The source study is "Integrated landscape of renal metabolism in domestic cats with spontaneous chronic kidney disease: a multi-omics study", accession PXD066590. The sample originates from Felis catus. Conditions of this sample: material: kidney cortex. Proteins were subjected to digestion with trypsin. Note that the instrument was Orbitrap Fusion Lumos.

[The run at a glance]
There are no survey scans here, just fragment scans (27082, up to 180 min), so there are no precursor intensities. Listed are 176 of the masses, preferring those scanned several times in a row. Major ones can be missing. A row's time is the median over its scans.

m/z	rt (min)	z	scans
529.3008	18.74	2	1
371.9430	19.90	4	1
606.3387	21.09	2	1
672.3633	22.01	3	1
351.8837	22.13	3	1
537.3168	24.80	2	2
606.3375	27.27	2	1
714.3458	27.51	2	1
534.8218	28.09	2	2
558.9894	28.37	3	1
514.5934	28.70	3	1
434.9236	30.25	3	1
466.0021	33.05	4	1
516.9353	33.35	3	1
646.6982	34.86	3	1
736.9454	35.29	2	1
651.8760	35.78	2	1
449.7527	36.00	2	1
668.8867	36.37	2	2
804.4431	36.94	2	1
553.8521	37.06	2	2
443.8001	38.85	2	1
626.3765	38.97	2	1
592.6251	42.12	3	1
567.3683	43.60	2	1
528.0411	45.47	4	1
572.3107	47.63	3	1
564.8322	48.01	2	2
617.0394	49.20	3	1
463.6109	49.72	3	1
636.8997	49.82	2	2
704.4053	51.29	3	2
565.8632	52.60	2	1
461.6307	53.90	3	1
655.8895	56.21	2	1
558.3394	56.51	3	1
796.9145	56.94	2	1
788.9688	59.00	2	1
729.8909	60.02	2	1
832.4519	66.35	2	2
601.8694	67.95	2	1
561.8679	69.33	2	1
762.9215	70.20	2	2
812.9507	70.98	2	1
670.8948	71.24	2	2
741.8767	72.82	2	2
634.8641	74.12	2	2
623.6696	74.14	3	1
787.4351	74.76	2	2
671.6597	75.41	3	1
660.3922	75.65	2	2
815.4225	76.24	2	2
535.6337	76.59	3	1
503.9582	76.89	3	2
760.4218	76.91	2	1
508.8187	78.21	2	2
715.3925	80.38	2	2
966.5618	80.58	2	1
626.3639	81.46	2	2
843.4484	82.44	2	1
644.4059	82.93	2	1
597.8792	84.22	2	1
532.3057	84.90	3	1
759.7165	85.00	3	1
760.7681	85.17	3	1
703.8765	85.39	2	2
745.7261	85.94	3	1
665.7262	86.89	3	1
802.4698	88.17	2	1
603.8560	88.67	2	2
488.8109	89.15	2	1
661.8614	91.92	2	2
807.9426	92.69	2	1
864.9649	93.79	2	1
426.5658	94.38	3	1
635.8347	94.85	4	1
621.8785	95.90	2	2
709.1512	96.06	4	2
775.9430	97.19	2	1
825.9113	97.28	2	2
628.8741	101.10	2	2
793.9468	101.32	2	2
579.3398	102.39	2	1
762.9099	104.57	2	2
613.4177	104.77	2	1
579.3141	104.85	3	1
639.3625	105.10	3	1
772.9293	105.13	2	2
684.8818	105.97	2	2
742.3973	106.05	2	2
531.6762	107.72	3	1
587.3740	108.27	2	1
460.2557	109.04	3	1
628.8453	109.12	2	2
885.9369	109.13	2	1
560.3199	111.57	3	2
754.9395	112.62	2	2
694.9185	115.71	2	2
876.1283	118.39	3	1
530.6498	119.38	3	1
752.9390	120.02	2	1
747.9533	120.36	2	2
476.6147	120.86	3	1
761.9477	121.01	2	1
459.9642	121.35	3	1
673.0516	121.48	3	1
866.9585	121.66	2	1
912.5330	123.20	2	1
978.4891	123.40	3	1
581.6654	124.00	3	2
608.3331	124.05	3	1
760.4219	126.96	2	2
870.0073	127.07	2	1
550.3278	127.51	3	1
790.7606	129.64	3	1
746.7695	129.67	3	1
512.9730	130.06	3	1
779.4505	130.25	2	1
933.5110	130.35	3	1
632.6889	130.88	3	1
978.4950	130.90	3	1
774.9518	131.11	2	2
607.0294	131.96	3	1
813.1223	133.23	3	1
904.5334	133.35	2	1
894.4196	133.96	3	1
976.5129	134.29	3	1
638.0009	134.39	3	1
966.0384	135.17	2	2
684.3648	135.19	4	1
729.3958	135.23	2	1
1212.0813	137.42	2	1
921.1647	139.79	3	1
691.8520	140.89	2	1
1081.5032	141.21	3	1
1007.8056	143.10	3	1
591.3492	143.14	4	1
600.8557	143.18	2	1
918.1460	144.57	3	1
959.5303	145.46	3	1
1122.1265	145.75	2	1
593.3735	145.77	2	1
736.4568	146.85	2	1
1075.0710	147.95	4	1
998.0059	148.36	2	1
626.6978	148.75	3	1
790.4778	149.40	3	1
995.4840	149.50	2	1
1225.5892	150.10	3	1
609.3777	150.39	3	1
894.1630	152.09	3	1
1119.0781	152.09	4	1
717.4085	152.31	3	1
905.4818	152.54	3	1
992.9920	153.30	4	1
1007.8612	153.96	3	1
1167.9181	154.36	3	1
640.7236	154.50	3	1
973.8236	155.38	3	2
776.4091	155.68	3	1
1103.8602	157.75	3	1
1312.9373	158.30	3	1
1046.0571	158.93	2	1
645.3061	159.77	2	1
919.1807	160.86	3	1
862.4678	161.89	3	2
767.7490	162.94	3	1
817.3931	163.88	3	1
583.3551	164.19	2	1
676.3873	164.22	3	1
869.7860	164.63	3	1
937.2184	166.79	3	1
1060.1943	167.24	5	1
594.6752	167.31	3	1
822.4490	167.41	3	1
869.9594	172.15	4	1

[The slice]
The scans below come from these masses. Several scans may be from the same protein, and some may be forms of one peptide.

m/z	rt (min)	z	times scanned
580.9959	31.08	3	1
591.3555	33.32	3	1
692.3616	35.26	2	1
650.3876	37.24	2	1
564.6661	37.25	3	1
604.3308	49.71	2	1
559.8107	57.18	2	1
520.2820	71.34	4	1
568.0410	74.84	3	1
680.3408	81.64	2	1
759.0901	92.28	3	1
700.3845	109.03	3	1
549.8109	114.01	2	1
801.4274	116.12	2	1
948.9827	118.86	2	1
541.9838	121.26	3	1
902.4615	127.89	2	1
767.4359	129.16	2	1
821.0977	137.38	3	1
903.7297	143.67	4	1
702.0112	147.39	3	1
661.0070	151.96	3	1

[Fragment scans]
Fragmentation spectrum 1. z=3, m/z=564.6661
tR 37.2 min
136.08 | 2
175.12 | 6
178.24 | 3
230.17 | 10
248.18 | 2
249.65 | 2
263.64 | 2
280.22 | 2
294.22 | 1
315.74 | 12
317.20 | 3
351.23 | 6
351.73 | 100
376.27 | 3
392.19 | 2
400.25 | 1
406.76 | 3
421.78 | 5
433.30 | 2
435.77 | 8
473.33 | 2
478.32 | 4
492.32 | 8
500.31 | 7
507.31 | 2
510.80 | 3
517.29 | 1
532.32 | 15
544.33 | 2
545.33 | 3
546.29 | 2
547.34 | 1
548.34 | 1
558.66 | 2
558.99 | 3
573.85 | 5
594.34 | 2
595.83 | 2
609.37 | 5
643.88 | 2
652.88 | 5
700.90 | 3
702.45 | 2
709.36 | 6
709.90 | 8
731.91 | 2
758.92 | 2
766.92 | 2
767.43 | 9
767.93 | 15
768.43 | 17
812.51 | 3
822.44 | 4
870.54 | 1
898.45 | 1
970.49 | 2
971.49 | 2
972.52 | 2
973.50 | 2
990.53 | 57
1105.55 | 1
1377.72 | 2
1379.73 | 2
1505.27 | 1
Labelled peaks:
* 136.08 = imm. Y
* 175.12 = y1
* 230.17 = cleaved tag
* 294.22 = b1^2+
* 351.73 = b2^2+
* 400.25 = b3^2+
* 435.77 = b4^2+
* 492.32 = b5^2+
* 546.29 = y5
* 558.66 = prec-H2O^3+
* 558.99 = prec-NH3^3+
* 573.85 = b6^2+
* 609.37 = b7^2+
* 643.88 = b8-H2O^2+
* 652.88 = b8^2+
* 700.90 = b9-H2O^2+
* 702.45 = b2
* 709.36 = y6
* 709.90 = b9^2+
* 822.44 = y7
* 870.54 = b4
* 972.52 = y9-H2O
* 973.50 = y9-NH3
* 990.53 = y9
* 1105.55 = y10
Likeliest peptide: (+229.16)-K(+229.16)DPALYASNVR (near certain)
From: Lysophosphatidylcholine acyltransferase 1 (LPCAT1, A0ABI7VPJ7)

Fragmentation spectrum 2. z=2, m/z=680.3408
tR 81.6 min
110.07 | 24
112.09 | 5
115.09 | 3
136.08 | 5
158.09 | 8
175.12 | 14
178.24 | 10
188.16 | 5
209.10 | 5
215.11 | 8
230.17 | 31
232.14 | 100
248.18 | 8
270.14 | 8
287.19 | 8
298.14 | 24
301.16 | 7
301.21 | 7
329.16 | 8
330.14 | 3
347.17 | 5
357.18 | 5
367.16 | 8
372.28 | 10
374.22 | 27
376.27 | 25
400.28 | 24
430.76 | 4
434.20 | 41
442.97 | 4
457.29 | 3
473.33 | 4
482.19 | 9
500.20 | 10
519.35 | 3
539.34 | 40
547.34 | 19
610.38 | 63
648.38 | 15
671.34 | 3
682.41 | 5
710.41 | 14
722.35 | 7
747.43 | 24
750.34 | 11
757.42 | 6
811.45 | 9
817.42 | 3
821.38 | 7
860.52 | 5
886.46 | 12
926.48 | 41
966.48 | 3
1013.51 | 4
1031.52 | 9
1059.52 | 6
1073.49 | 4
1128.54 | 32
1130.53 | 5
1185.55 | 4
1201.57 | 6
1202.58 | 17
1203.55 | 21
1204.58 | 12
Labelled peaks:
* 112.09 = imm. R-NH3
* 136.08 = imm. Y
* 158.09 = y1-NH3
* 175.12 = y1
* 215.11 = y2-NH3
* 230.17 = cleaved tag
* 232.14 = y2
* 287.19 = b1
* 329.16 = y3-H2O
* 330.14 = y3-NH3
* 347.17 = y3
* 372.28 = a2
* 400.28 = b2
* 434.20 = y4
* 519.35 = a3
* 547.34 = b3
* 682.41 = a4
* 710.41 = b4
* 811.45 = b5
* 926.48 = b6
* 1013.51 = b7
* 1073.49 = y9
* 1128.54 = b8
Likeliest peptide: (+229.16)-GLFYTDSN(+0.98)GR (near certain)
From: Lysosomal alpha-mannosidase (MAN2B1, O46432)

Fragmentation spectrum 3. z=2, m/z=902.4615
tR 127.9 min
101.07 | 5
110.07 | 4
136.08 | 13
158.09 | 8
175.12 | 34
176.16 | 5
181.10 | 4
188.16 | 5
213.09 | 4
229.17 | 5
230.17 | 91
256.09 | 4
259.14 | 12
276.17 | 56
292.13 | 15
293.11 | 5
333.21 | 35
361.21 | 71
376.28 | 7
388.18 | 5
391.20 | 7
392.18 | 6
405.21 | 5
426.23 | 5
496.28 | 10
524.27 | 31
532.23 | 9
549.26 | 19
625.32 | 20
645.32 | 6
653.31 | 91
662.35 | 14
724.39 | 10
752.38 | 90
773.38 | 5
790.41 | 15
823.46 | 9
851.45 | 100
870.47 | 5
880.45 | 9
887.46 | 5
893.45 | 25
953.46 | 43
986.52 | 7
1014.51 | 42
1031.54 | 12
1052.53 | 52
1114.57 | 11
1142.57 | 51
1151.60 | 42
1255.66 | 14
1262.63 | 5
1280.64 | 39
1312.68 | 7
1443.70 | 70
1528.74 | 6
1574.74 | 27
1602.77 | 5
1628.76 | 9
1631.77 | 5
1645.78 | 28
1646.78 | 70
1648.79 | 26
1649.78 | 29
Labelled peaks:
* 101.07 = imm. Q
* 136.08 = imm. Y
* 158.09 = y1-NH3
* 175.12 = y1
* 230.17 = cleaved tag
* 259.14 = y2-NH3
* 276.17 = y2
* 292.13 = int. YQ
* 293.11 = int. YE
* 333.21 = a1
* 361.21 = b1
* 388.18 = y3-NH3
* 391.20 = int. VYQ
* 392.18 = int. YEV
* 405.21 = y3
* 496.28 = a2
* 524.27 = b2
* 532.23 = y5-NH3
* 549.26 = y5
* 625.32 = a3
* 645.32 = y6-NH3
* 653.31 = b3
* 662.35 = y6
* 724.39 = a4
* 752.38 = b4
* 773.38 = y7-NH3
* 790.41 = y7
* 823.46 = a5
* 851.45 = b5
* 893.45 = prec-H2O^2+
* 953.46 = y8
* 986.52 = a6
* 1014.51 = b6
* 1052.53 = y9
* 1114.57 = a7
* 1142.57 = b7
* 1151.60 = y10
* 1255.66 = b8
* 1262.63 = y11-H2O
* 1280.64 = y11
* 1312.68 = b9
* 1443.70 = y12
* 1528.74 = b11
Likeliest peptide: (+229.16)-MYEVVYQIGSETR (near certain)
From: Prenylcysteine oxidase 1 (PCYOX1, A0ABI7X930)

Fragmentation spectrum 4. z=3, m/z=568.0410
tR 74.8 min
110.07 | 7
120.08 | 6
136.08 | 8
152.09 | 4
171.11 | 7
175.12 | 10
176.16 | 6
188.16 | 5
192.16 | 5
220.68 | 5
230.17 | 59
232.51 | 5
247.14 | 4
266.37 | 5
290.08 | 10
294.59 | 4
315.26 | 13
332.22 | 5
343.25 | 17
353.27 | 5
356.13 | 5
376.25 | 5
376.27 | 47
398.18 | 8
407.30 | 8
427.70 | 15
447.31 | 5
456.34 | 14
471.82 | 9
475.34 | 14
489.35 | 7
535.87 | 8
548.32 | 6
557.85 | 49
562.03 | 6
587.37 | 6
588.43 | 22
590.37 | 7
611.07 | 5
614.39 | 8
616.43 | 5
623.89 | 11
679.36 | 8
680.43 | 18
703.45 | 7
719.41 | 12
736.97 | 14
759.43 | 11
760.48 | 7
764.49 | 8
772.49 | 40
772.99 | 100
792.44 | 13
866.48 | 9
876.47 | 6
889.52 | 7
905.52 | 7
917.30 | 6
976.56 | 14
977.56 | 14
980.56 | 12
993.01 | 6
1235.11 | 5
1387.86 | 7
Labelled peaks:
* 230.17 = cleaved tag
* 315.26 = a1
* 343.25 = b1
* 376.27 = y1
* 407.30 = b3^2+
* 456.34 = b2
* 471.82 = b4^2+
* 475.34 = y2
* 557.85 = b6^2+
* 562.03 = prec-H2O^3+
* 588.43 = y3
* 614.39 = b7^2+
* 623.89 = y7^2+
* 680.43 = y8^2+
* 703.45 = y4
* 760.48 = y5
* 889.52 = y6
Likeliest peptide: (+229.16)-LIK(+229.16)EGDIVK(+229.16) (likely); (+229.16)-ILK(+229.16)EGDLVK(+229.16) (long shot)
From: ATP synthase subunit alpha (ATP5F1A, A0ABI7YD11)

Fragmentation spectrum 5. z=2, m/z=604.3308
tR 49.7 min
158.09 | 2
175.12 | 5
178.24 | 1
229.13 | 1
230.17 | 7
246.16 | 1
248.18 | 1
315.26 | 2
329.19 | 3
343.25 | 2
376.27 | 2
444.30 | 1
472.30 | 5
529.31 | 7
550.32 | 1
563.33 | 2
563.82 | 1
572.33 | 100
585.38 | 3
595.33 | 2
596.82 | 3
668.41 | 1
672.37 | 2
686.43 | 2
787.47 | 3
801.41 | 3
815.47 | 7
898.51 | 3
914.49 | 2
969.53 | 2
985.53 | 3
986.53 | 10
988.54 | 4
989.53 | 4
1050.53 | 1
Labelled peaks:
* 158.09 = y1-NH3
* 175.12 = y1
* 229.13 = y2-NH3
* 230.17 = cleaved tag
* 246.16 = y2
* 315.26 = a1
* 329.19 = y3-CH4SO
* 343.25 = b1
* 444.30 = a2
* 472.30 = b2
* 572.33 = prec-CH4SO^2+
* 585.38 = b3
* 595.33 = prec-H2O^2+
* 668.41 = b4-H2O
* 672.37 = y6-CH4SO
* 686.43 = b4
* 787.47 = a5
* 801.41 = y7-CH4SO
* 815.47 = b5
* 898.51 = b6-CH4SO
Likeliest peptide: (+229.16)-LELTEM(+15.99)AR (near certain)
From: Calbindin (CALB1, A0ABI7YN78)

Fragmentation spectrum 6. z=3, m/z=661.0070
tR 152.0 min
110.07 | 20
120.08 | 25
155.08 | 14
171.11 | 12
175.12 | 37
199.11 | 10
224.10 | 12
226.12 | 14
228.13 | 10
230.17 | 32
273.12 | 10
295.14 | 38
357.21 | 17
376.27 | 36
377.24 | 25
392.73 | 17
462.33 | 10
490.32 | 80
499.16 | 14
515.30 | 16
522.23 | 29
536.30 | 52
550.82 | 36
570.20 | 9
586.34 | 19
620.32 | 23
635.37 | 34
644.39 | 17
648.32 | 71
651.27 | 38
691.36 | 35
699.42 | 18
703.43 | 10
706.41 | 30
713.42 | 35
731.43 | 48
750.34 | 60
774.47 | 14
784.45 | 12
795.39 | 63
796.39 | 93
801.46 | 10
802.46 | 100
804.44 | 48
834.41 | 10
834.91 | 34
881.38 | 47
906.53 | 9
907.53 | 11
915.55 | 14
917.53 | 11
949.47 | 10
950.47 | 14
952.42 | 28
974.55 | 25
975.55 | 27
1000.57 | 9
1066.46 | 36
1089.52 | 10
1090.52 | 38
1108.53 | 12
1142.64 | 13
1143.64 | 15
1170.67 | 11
Labelled peaks:
* 120.08 = imm. F
* 175.12 = y1
* 230.17 = cleaved tag
* 273.12 = y2-NH3
* 377.24 = b1
* 462.33 = a2
* 490.32 = b2
* 522.23 = y4
* 644.39 = b4
* 651.27 = y5
* 703.43 = a5
* 713.42 = b5-H2O
* 731.43 = b5
* 750.34 = y6
* 774.47 = a6
* 784.45 = b6-H2O
* 802.46 = b6
* 881.38 = y7
* 915.55 = b7
* 952.42 = y8
* 1066.46 = y9
Likeliest peptide: (+229.16)-FIPGSALNAMVETMDR (near certain)
From: isoleucine--tRNA ligase (IARS2, A0ABI7W322)

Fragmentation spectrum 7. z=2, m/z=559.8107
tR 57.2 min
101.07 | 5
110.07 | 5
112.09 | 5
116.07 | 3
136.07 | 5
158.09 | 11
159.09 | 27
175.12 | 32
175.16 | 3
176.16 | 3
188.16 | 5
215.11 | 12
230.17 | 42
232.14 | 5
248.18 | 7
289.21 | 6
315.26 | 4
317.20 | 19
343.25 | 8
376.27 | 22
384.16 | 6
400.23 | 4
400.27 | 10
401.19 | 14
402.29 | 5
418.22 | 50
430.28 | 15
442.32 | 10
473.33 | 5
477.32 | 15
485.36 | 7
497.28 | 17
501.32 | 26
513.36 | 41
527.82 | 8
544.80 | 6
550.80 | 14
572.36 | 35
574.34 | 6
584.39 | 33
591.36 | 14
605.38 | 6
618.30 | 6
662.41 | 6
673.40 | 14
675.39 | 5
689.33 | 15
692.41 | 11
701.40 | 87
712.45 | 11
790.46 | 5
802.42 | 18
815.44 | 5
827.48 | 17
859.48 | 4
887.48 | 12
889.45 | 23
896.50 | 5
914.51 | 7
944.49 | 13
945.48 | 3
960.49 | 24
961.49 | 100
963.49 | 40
Labelled peaks:
* 112.09 = imm. R-NH3
* 158.09 = y1-NH3
* 159.09 = imm. W
* 175.12 = y1
* 215.11 = y2-NH3
* 230.17 = cleaved tag
* 232.14 = y2
* 289.21 = a1
* 317.20 = b1
* 401.19 = y3-NH3
* 402.29 = a2
* 418.22 = y3
* 430.28 = b2
* 473.33 = a3
* 501.32 = b3
* 550.80 = prec-H2O^2+
* 572.36 = b4
* 618.30 = y5
* 673.40 = a5
* 689.33 = y6
* 701.40 = b5
* 802.42 = y7
* 859.48 = a6
* 887.48 = b6
* 944.49 = b7
Likeliest peptide: (+229.16)-SLAAEWGR (near certain)
From: 2,4-dienoyl-CoA reductase 1 (NADK, A0ABI7YMC4)

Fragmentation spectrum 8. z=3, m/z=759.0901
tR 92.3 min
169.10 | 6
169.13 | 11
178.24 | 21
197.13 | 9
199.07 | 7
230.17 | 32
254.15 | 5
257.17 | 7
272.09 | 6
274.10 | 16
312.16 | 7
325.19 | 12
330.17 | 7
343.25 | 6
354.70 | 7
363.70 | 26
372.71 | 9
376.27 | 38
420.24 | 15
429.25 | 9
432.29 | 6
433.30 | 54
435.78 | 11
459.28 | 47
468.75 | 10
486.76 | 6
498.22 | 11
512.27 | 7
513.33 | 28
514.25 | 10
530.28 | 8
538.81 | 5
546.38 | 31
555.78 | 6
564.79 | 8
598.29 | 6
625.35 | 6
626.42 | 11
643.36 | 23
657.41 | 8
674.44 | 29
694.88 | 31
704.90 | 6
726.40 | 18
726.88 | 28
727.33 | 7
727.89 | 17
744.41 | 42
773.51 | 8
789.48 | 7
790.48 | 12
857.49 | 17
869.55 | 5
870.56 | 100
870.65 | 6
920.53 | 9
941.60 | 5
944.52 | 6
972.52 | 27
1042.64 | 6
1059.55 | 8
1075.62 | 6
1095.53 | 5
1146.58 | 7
Labelled peaks:
* 169.10 = int. AP
* 169.13 = int. PV-CO
* 197.13 = int. PV
* 230.17 = cleaved tag
* 312.16 = int. TLD-H2O
* 325.19 = int. PVQ
* 330.17 = int. TLD
* 376.27 = y1
* 433.30 = y2
* 435.78 = y6^2+
* 459.28 = b3
* 514.25 = int. PSTLD
* 546.38 = y3
* 625.35 = b5-H2O
* 643.36 = b5
* 657.41 = y4-NH3
* 674.44 = y4
* 726.40 = b6-H2O
* 744.41 = b6
* 773.51 = y5
* 857.49 = b7
* 870.56 = y6
* 941.60 = y7
* 944.52 = a8
* 972.52 = b8
* 1042.64 = y8
* 1059.55 = b9
* 1146.58 = b10
Likeliest peptide: (+229.16)-SAAPSTLDSSSTAPVQLGK(+229.16) (near certain)
From: Signal recognition particle receptor subunit beta (SRPRB, A0ABI7XYM7)

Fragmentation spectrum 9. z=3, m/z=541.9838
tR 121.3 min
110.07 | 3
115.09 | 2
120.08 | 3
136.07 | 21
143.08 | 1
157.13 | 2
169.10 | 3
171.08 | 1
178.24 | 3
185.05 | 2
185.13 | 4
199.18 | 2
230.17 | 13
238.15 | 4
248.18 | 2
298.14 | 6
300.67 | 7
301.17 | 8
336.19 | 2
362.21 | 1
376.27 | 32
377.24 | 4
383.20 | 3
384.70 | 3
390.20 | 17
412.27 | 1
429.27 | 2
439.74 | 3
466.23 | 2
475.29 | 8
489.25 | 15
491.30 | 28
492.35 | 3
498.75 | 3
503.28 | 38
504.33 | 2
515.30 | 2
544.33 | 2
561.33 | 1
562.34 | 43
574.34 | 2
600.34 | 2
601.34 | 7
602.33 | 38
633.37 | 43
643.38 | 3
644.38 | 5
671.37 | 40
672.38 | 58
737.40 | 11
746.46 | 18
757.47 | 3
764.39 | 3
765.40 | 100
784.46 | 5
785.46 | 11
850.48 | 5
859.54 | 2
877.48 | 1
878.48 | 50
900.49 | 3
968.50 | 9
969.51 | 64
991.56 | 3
Labelled peaks:
* 115.09 = int. AA-CO
* 136.07 = imm. Y
* 143.08 = int. AA
* 157.13 = int. LA-CO
* 185.13 = int. LA
* 230.17 = cleaved tag
* 376.27 = y1
* 489.25 = b3
* 491.30 = y2
* 544.33 = y3-H2O
* 562.34 = y3
* 574.34 = a4
* 602.33 = b4
* 633.37 = y4
* 737.40 = a5
* 746.46 = y5
* 765.40 = b5
* 850.48 = a6
* 859.54 = y6
* 878.48 = b6
* 991.56 = b7
Likeliest peptide: (+229.16)-SGDLYILAADK(+229.16) (near certain)
From: isoleucine--tRNA ligase (IARS2, A0ABI7W322)

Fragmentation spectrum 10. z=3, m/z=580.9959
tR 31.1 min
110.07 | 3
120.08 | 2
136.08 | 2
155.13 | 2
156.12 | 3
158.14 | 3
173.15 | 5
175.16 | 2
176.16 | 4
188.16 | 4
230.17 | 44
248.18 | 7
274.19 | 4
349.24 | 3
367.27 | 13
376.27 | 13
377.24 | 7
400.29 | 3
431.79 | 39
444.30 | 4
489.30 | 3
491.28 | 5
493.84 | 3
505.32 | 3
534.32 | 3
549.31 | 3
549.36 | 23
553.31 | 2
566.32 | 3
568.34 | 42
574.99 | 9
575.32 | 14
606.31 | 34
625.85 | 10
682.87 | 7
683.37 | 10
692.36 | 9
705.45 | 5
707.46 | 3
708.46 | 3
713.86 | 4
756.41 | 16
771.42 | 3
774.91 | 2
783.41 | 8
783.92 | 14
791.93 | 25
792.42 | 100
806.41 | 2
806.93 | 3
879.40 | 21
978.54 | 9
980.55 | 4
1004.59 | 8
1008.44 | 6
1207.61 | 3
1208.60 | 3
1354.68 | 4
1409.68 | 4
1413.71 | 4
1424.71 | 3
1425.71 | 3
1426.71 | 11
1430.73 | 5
Labelled peaks:
* 120.08 = imm. F
* 230.17 = cleaved tag
* 349.24 = a1
* 367.27 = y2^2+
* 376.27 = y1
* 377.24 = b1
* 431.79 = y3^2+
* 489.30 = y4^2+
* 491.28 = b2
* 568.34 = y6^2+
* 574.99 = prec-H2O^3+
* 575.32 = prec-NH3^3+
* 606.31 = b3
* 625.85 = y7^2+
* 682.87 = y8^2+
* 683.37 = y8^2+ 13C
* 879.40 = b6
* 1008.44 = b7
Likeliest peptide: (+229.16)-FNDGTDEK(+229.16)K(+229.16) (near certain)
From: ATP synthase subunit alpha (ATP5F1A, A0ABI7YD11)

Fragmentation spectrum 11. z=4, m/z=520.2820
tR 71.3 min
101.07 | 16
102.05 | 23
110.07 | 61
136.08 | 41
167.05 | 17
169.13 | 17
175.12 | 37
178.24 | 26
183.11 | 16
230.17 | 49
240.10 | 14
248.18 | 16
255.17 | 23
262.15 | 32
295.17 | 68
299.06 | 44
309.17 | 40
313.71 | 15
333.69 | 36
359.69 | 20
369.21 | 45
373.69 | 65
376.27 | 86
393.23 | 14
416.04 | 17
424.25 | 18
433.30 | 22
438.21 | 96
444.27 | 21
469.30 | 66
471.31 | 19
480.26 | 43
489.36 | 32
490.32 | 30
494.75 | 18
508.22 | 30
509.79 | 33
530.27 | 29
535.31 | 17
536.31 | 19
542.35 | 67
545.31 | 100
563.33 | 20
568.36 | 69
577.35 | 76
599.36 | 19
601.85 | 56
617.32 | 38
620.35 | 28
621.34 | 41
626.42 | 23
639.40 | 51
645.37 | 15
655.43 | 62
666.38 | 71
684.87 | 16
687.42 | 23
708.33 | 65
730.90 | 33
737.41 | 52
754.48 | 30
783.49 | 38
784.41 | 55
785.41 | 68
Labelled peaks: no ion series assigned
Likeliest peptide: not identified

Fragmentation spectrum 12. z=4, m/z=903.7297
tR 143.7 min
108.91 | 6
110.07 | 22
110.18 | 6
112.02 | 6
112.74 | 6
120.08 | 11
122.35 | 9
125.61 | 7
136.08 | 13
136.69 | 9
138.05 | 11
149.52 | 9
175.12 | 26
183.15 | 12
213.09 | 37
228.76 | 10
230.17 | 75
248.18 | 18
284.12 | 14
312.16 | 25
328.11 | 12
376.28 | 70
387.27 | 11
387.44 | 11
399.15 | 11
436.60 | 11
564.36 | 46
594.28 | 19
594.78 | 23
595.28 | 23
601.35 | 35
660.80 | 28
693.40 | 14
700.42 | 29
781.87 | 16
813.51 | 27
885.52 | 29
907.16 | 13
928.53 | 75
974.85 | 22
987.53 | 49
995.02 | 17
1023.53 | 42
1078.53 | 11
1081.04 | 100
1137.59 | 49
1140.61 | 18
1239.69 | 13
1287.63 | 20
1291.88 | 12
Labelled peaks:
* 136.08 = imm. Y
* 175.12 = y1
* 213.09 = int. DP
* 230.17 = cleaved tag
* 312.16 = int. PDV
* 328.11 = int. DPD
* 387.27 = y3
* 601.35 = b4
* 700.42 = b5
* 813.51 = b6
* 928.53 = b7
* 987.53 = y9
* 995.02 = y16^2+
* 1023.53 = y17^2+
* 1081.04 = y18^2+
* 1137.59 = y19^2+
* 1140.61 = b9
* 1239.69 = b10
Likeliest peptide: (+229.16)-SLGNVIDPDVVIN(+0.98)GGQDQSK(+229.16)EPPYGADVLR (very likely)
From: isoleucine--tRNA ligase (IARS2, A0ABI7W322)

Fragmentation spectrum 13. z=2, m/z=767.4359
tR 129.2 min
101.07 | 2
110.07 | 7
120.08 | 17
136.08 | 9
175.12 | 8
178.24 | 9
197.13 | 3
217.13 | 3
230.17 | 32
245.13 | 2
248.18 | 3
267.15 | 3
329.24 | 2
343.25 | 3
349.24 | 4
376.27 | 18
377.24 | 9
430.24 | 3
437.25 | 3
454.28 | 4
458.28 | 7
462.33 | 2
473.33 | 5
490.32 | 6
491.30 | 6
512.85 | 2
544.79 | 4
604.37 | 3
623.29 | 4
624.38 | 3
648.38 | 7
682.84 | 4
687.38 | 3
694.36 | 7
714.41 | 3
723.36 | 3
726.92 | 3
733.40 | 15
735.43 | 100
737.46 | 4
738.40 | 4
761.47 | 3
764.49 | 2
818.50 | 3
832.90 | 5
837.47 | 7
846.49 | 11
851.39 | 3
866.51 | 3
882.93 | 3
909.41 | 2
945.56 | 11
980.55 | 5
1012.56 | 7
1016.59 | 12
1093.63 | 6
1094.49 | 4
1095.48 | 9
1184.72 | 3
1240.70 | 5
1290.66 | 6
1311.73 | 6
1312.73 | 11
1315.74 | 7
Labelled peaks:
* 120.08 = imm. F
* 175.12 = y1
* 230.17 = cleaved tag
* 349.24 = a1
* 377.24 = b1
* 454.28 = y4-CH4SO
* 462.33 = a2
* 490.32 = b2
* 604.37 = b3
* 624.38 = y6-CH4SO
* 733.40 = b4
* 735.43 = prec-CH4SO^2+
* 737.46 = y7-CH4SO
* 818.50 = a5
* 846.49 = b5
* 866.51 = y8-CH4SO
* 945.56 = b6
* 980.55 = y9-CH4SO
* 1016.59 = b7
* 1093.63 = y10-CH4SO
Likeliest peptide: (+229.16)-FLNEIVAPVM(+15.99)R (near certain)
From: Prenylcysteine oxidase 1 (PCYOX1, A0ABI7X930)

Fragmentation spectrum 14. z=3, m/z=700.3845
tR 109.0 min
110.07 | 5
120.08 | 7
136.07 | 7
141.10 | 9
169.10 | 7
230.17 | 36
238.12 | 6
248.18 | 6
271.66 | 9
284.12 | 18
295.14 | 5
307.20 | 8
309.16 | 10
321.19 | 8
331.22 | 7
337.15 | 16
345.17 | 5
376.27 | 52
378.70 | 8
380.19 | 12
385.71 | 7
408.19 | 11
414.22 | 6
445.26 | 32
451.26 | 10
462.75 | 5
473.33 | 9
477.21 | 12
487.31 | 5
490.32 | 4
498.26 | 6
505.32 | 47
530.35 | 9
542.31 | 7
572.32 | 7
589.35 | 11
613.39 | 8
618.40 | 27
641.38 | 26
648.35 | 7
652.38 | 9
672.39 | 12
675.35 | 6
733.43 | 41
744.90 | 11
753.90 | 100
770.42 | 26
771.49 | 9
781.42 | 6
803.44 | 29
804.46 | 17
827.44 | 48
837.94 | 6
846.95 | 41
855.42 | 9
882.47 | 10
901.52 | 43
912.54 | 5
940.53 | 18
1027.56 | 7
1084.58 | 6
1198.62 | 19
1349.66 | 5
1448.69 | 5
Labelled peaks:
* 141.10 = int. PA-CO
* 169.10 = int. PA
* 230.17 = cleaved tag
* 284.12 = int. PAD
* 331.22 = b1
* 376.27 = y1
* 445.26 = b2
* 451.26 = y6^2+
* 487.31 = y2-H2O
* 505.32 = y2
* 542.31 = b3
* 613.39 = a4
* 618.40 = y3
* 641.38 = b4
* 733.43 = y4
* 770.42 = b5
* 804.46 = y5
* 827.44 = b6
* 901.52 = y6
* 912.54 = a7
* 940.53 = b7
* 1027.56 = b8
* 1084.58 = b9
* 1198.62 = b10
Likeliest peptide: (+229.16)-TNPVEGLSGNPADLEK(+229.16) (near certain)
From: Calcium-transporting ATPase (ATP2B4, A0ABI7YRU4)

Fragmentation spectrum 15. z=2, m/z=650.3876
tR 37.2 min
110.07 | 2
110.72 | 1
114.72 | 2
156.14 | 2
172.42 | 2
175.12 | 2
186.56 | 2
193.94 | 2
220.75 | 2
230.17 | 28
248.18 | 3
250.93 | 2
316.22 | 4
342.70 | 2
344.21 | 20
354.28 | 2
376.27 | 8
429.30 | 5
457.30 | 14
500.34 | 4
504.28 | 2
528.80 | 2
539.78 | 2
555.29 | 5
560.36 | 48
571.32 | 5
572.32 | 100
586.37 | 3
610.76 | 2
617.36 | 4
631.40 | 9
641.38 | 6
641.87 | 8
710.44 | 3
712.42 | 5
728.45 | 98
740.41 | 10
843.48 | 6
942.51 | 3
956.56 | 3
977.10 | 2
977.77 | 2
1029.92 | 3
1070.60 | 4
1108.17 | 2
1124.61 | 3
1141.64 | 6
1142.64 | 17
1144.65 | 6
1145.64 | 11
Labelled peaks:
* 230.17 = cleaved tag
* 316.22 = a1
* 344.21 = b1
* 376.27 = y1
* 429.30 = a2
* 457.30 = b2
* 555.29 = b3-NH3
* 560.36 = y3
* 572.32 = b3
* 631.40 = y4
* 641.38 = prec-H2O^2+
* 641.87 = prec-NH3^2+
* 710.44 = y5-H2O
* 712.42 = a5
* 728.45 = y5
* 740.41 = b5
* 843.48 = y6
* 956.56 = y7
Likeliest peptide: (+229.16)-NLDPAPSK(+229.16) (near certain)
From: Major facilitator superfamily (MFS) profile domain-containing protein (SLC37A4, A0ABI7Y3C4)

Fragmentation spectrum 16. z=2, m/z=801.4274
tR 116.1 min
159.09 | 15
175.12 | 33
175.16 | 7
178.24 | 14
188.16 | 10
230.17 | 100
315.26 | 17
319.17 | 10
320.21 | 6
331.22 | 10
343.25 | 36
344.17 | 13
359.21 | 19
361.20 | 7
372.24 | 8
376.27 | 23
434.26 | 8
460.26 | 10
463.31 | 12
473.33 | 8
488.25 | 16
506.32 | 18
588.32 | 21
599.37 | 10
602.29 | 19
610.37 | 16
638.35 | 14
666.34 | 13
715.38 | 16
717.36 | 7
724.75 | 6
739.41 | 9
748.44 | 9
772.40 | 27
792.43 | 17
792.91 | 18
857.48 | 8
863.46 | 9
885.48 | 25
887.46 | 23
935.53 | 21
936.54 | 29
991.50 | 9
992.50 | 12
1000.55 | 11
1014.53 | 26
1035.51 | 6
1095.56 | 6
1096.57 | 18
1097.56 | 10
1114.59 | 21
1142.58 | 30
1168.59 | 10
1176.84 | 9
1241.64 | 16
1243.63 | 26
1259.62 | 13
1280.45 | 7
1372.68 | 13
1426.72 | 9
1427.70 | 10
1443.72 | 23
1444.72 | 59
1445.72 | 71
Labelled peaks:
* 159.09 = imm. W
* 175.12 = y1
* 230.17 = cleaved tag
* 331.22 = a1
* 344.17 = y2-NH3
* 359.21 = b1
* 361.20 = y2
* 460.26 = y3
* 488.25 = b2
* 588.32 = y4
* 602.29 = b3
* 715.38 = b4
* 717.36 = y5
* 772.40 = b5
* 792.43 = prec-H2O^2+
* 792.91 = prec-NH3^2+
* 857.48 = a6
* 885.48 = b6
* 887.46 = y7
* 1000.55 = y8
* 1014.53 = b7
* 1096.57 = y9-H2O
* 1097.56 = y9-NH3
* 1114.59 = y9
* 1142.58 = b8
* 1241.64 = b9
* 1243.63 = y10
Likeliest peptide: (+229.16)-EENLGLEQVWR (near certain)
From: Lysosomal alpha-mannosidase (MAN2B1, O46432)
Probably mixed in: (+229.16)-LYC(+57.02)PVEFSK(+229.16) [z=2] - y1 376.27, y2 463.31, b2 506.32, y3 610.37, b3 666.34, y4 739.41, y6 935.53, b6 991.50, y7 1095.56

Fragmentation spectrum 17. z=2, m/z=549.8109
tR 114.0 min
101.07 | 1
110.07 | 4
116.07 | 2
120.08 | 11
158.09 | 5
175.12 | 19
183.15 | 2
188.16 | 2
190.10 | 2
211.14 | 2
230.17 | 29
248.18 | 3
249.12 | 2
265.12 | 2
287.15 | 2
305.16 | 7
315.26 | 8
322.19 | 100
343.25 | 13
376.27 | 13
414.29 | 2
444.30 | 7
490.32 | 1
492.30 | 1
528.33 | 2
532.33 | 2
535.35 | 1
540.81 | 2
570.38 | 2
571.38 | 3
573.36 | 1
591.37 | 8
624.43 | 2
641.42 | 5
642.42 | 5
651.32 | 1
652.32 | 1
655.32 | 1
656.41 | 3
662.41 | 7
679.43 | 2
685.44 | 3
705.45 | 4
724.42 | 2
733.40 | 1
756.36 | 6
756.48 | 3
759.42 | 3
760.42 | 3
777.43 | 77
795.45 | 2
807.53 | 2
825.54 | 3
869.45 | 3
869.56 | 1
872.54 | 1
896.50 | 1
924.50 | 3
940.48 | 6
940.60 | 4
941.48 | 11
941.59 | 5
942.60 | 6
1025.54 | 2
Labelled peaks:
* 120.08 = imm. F
* 158.09 = y1-NH3
* 175.12 = y1
* 230.17 = cleaved tag
* 249.12 = int. TF
* 305.16 = y2-NH3
* 315.26 = a1
* 322.19 = y2
* 343.25 = b1
* 444.30 = b2
* 540.81 = prec-H2O^2+
* 573.36 = b3-H2O
* 591.37 = b3
* 655.32 = y5
* 662.41 = b4
* 756.36 = y6
* 759.42 = b5-H2O
* 777.43 = b5
* 896.50 = a6
* 924.50 = b6
Likeliest peptide: (+229.16)-ITFADFR (near certain)
From: Lysophosphatidylcholine acyltransferase 1 (LPCAT1, A0ABI7VPJ7)

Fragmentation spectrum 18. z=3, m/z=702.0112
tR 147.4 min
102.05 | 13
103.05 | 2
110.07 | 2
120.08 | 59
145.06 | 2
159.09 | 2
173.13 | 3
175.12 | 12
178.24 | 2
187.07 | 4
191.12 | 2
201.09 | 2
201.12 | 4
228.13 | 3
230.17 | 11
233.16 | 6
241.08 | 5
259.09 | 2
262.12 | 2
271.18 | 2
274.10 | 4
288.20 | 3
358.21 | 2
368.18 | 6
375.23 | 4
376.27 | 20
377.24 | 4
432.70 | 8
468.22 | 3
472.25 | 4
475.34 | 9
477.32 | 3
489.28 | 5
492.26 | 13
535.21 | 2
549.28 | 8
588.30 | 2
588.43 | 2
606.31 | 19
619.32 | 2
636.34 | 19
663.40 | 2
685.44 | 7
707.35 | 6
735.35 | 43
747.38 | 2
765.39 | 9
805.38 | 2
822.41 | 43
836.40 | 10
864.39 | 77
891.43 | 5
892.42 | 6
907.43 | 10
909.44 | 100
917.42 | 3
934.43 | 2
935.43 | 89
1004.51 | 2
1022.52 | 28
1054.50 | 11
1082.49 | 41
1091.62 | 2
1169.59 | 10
Labelled peaks:
* 102.05 = imm. E
* 120.08 = imm. F
* 145.06 = int. SG
* 173.13 = int. IS-CO
* 175.12 = y1
* 187.07 = int. GE
* 201.09 = int. EA
* 201.12 = int. IS
* 230.17 = cleaved tag
* 241.08 = int. EE-H2O
* 259.09 = int. EE
* 262.12 = int. FN
* 271.18 = y2-NH3
* 274.10 = int. SGE
* 288.20 = y2
* 358.21 = y3-NH3
* 375.23 = y3
* 377.24 = b1
* 472.25 = y4-NH3
* 489.28 = y4
* 492.26 = b2
* 549.28 = b3
* 588.30 = b4-H2O
* 606.31 = b4
* 619.32 = y5-NH3
* 636.34 = y5
* 707.35 = a5
* 735.35 = b5
* 747.38 = y6-H2O
* 765.39 = y6
* 805.38 = y7-NH3
* 822.41 = y7
* 836.40 = a6
* 864.39 = b6
* 891.43 = y8-H2O
* 892.42 = y8-NH3
* 907.43 = a7
* 909.44 = y8
* 917.42 = b7-H2O
* 935.43 = b7
* 1004.51 = y9-H2O
* 1022.52 = y9
* 1054.50 = a8
* 1082.49 = b8
* 1169.59 = y10
Likeliest peptide: (+229.16)-FDGGEEAFISGEFNSLR (near certain)
From: 2,4-dienoyl-CoA reductase 1 (NADK, A0ABI7YMC4)

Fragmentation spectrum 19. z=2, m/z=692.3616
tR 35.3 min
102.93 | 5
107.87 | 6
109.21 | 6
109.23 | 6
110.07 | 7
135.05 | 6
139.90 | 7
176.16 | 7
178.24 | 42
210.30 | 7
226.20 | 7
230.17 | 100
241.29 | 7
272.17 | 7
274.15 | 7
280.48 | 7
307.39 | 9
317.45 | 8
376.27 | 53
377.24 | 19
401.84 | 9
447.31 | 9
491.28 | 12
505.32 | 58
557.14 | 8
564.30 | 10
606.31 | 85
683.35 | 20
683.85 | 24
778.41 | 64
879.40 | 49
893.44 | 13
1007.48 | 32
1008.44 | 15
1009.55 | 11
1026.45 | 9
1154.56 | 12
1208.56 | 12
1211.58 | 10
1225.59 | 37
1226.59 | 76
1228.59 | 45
Compared with scan 10, this peptide measures about 357.26 Da lighter. Recurring here: scan 10's b1, b2, b3, b6, b7 and y1.
Labelled peaks:
* 230.17 = cleaved tag
* 376.27 = y1
* 377.24 = b1
* 491.28 = b2
* 505.32 = y2
* 606.31 = b3
* 683.35 = prec-H2O^2+
* 683.85 = prec-NH3^2+
* 778.41 = y5
* 879.40 = b6
* 893.44 = y6
* 1007.48 = y7
* 1008.44 = b7
Likeliest peptide: (+229.16)-FNDGTDEK(+229.16) (near certain)
From: ATP synthase subunit alpha (ATP5F1A, A0ABI7YD11)

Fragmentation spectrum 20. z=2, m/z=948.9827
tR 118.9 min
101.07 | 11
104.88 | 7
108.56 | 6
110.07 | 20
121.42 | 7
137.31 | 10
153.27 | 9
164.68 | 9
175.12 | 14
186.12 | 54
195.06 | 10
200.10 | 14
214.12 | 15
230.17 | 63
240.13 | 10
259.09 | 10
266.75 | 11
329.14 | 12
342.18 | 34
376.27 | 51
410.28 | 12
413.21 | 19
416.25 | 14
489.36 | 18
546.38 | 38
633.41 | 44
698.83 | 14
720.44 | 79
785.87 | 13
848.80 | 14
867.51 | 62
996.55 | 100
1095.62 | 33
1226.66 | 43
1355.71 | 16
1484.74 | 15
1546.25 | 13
Labelled peaks:
* 101.07 = imm. Q
* 186.12 = a2
* 200.10 = int. QA
* 214.12 = b2
* 230.17 = cleaved tag
* 259.09 = int. EE
* 329.14 = int. QAE
* 342.18 = b3
* 376.27 = y1
* 413.21 = b4
* 489.36 = y2
* 546.38 = y3
* 633.41 = y4
* 720.44 = y5
* 867.51 = y6
* 996.55 = y7
* 1095.62 = y8
* 1226.66 = y9
* 1355.71 = y10
* 1484.74 = y11
Likeliest peptide: NVQAEEMVEFSSGLK(+229.16) (near certain)
From: ATP synthase subunit alpha (ATP5F1A, A0ABI7YD11)

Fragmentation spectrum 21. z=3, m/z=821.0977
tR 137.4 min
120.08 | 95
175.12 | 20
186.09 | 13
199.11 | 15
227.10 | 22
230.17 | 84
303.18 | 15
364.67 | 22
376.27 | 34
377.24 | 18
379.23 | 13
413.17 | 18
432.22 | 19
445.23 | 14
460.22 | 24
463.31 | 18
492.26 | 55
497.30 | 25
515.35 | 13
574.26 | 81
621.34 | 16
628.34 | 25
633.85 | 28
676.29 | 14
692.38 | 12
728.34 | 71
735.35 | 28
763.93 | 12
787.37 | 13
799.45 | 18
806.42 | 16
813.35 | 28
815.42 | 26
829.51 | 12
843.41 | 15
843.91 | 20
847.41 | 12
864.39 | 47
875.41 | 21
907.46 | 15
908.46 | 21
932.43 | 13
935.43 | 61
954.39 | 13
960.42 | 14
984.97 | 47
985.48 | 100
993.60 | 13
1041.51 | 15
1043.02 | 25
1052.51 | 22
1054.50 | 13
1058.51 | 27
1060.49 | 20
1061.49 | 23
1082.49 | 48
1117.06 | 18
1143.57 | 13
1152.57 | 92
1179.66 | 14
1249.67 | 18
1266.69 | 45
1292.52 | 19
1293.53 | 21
Relative to scan 18, the neutral mass is about 357.26 Da heavier. Shared peaks include that scan's b1, b2, b5, b6, b7 and b8. Moved by the same mass: that scan's y5 to 993.60 (y6 here), y7 to 1179.66 (y8 here), y8 to 1266.69 (y9 here).
Labelled peaks:
* 120.08 = imm. F
* 230.17 = cleaved tag
* 376.27 = y1
* 377.24 = b1
* 492.26 = b2
* 497.30 = y6^2+
* 515.35 = y2-NH3
* 633.85 = y9^2+
* 735.35 = b5
* 763.93 = y11^2+
* 799.45 = y12^2+
* 815.42 = prec-NH3^3+
* 829.51 = y5-NH3
* 864.39 = b6
* 935.43 = b7
* 993.60 = y6
* 1043.02 = y17^2+
* 1054.50 = a8
* 1082.49 = b8
* 1179.66 = y8
* 1249.67 = y9-NH3
* 1266.69 = y9
Likeliest peptide: (+229.16)-FDGGEEAFISGEFNSLRK(+229.16) (near certain)
From: 2,4-dienoyl-CoA reductase 1 (NADK, A0ABI7YMC4)
Probably mixed in: (+229.16)-DLYANTVLSGGTTM(+15.99)YPGIADR [z=3] - y1 175.12, b3 621.34, y6 628.34, b4 692.38, b5 806.42, b6 907.46

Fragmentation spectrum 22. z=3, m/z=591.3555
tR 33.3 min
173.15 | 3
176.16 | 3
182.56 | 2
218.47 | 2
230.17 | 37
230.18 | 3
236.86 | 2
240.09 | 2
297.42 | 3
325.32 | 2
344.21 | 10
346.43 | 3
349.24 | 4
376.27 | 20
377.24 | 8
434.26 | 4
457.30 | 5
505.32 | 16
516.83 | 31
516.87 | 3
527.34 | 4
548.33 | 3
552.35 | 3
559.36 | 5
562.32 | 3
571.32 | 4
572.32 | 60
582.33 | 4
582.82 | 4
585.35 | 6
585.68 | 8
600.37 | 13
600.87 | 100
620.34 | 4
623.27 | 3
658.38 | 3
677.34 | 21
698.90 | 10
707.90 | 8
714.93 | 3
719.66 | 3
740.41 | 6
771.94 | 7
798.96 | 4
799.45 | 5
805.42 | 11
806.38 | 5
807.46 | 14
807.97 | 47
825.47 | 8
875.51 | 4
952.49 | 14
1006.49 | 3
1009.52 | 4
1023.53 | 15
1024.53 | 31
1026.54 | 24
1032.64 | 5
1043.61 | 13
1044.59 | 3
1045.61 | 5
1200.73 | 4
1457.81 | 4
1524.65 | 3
Compared with scan 15, this peptide measures about 472.28 Da heavier. Shared peaks include that scan's b1, b2, b3, b5 and y1. Moved by the same mass: that scan's y3 to 1032.64 (y5 here), y5 to 1200.73 (y7 here).
Labelled peaks:
* 230.17 = cleaved tag
* 344.21 = b1
* 376.27 = y1
* 457.30 = b2
* 516.83 = y5^2+
* 552.35 = y6^2+
* 572.32 = b3
* 585.35 = prec-H2O^3+
* 585.68 = prec-NH3^3+
* 600.87 = y7^2+
* 658.38 = y8^2+
* 698.90 = b9^2+
* 714.93 = y9^2+
* 740.41 = b5
* 825.47 = int. PAPSK(+229.16)D
* 1032.64 = y5
* 1200.73 = y7
Likeliest peptide: (+229.16)-NLDPAPSK(+229.16)DK(+229.16) (near certain)
From: Major facilitator superfamily (MFS) profile domain-containing protein (SLC37A4, A0ABI7Y3C4)

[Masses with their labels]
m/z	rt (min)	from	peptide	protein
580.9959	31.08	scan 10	(+229.16)-FNDGTDEK(+229.16)K(+229.16)	ATP5F1A
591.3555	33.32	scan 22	(+229.16)-NLDPAPSK(+229.16)DK(+229.16)	SLC37A4
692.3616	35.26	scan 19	(+229.16)-FNDGTDEK(+229.16)	ATP5F1A
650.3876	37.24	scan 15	(+229.16)-NLDPAPSK(+229.16)	SLC37A4
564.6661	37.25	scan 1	(+229.16)-K(+229.16)DPALYASNVR	LPCAT1
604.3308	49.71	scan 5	(+229.16)-LELTEM(+15.99)AR	CALB1
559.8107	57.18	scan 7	(+229.16)-SLAAEWGR	NADK
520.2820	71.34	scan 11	unlabelled	-
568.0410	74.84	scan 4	(+229.16)-LIK(+229.16)EGDIVK(+229.16) (I or L uncertain)	ATP5F1A
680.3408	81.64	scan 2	(+229.16)-GLFYTDSN(+0.98)GR	MAN2B1
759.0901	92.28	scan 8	(+229.16)-SAAPSTLDSSSTAPVQLGK(+229.16)	SRPRB
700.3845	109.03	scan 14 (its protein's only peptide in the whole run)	(+229.16)-TNPVEGLSGNPADLEK(+229.16)	ATP2B4 (rests on one peptide)
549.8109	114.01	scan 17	(+229.16)-ITFADFR	LPCAT1
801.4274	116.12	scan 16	(+229.16)-EENLGLEQVWR	MAN2B1
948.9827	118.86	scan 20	NVQAEEMVEFSSGLK(+229.16)	ATP5F1A
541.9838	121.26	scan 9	(+229.16)-SGDLYILAADK(+229.16)	IARS2
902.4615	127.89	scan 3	(+229.16)-MYEVVYQIGSETR	PCYOX1
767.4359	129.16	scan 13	(+229.16)-FLNEIVAPVM(+15.99)R	PCYOX1
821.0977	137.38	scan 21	(+229.16)-FDGGEEAFISGEFNSLRK(+229.16)	NADK
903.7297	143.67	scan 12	(+229.16)-SLGNVIDPDVVIN(+0.98)GGQDQSK(+229.16)EPPYGADVLR	IARS2
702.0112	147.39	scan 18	(+229.16)-FDGGEEAFISGEFNSLR	NADK
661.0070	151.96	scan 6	(+229.16)-FIPGSALNAMVETMDR	IARS2

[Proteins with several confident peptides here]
- Scans 1 and 17: 2 peptides of Lysophosphatidylcholine acyltransferase 1 (LPCAT1, A0ABI7VPJ7). These scans cover residues 588-598 and 773-779 of its 836 residues.
- Scans 2 and 16: 2 peptides of Lysosomal alpha-mannosidase (MAN2B1, O46432). These scans cover residues 231-241 and 739-748 of its 1007 residues.
- Scans 3 and 13: 2 peptides of Prenylcysteine oxidase 1 (PCYOX1, A0ABI7X930). These scans cover residues 261-271 and 341-353 of its 554 residues.
- Scans 4, 10, 19 and 20: 4 peptides of ATP synthase subunit alpha (ATP5F1A, A0ABI7YD11). These scans cover residues 89-103, 124-132 and 232-240 of its 553 residues.
- Scans 6, 9 and 12: 3 peptides of isoleucine--tRNA ligase (IARS2, A0ABI7W322). These scans cover residues 353-363, 528-543 and 695-724 of its 1040 residues.
- Scans 7, 18 and 21: 3 peptides of 2,4-dienoyl-CoA reductase 1 (NADK, A0ABI7YMC4). These scans cover residues 420-427 and 496-513 of its 532 residues.
- Scans 15 and 22: 2 peptides of Major facilitator superfamily (MFS) profile domain-containing protein (SLC37A4, A0ABI7Y3C4). These scans cover residues 198-207 of its 500 residues.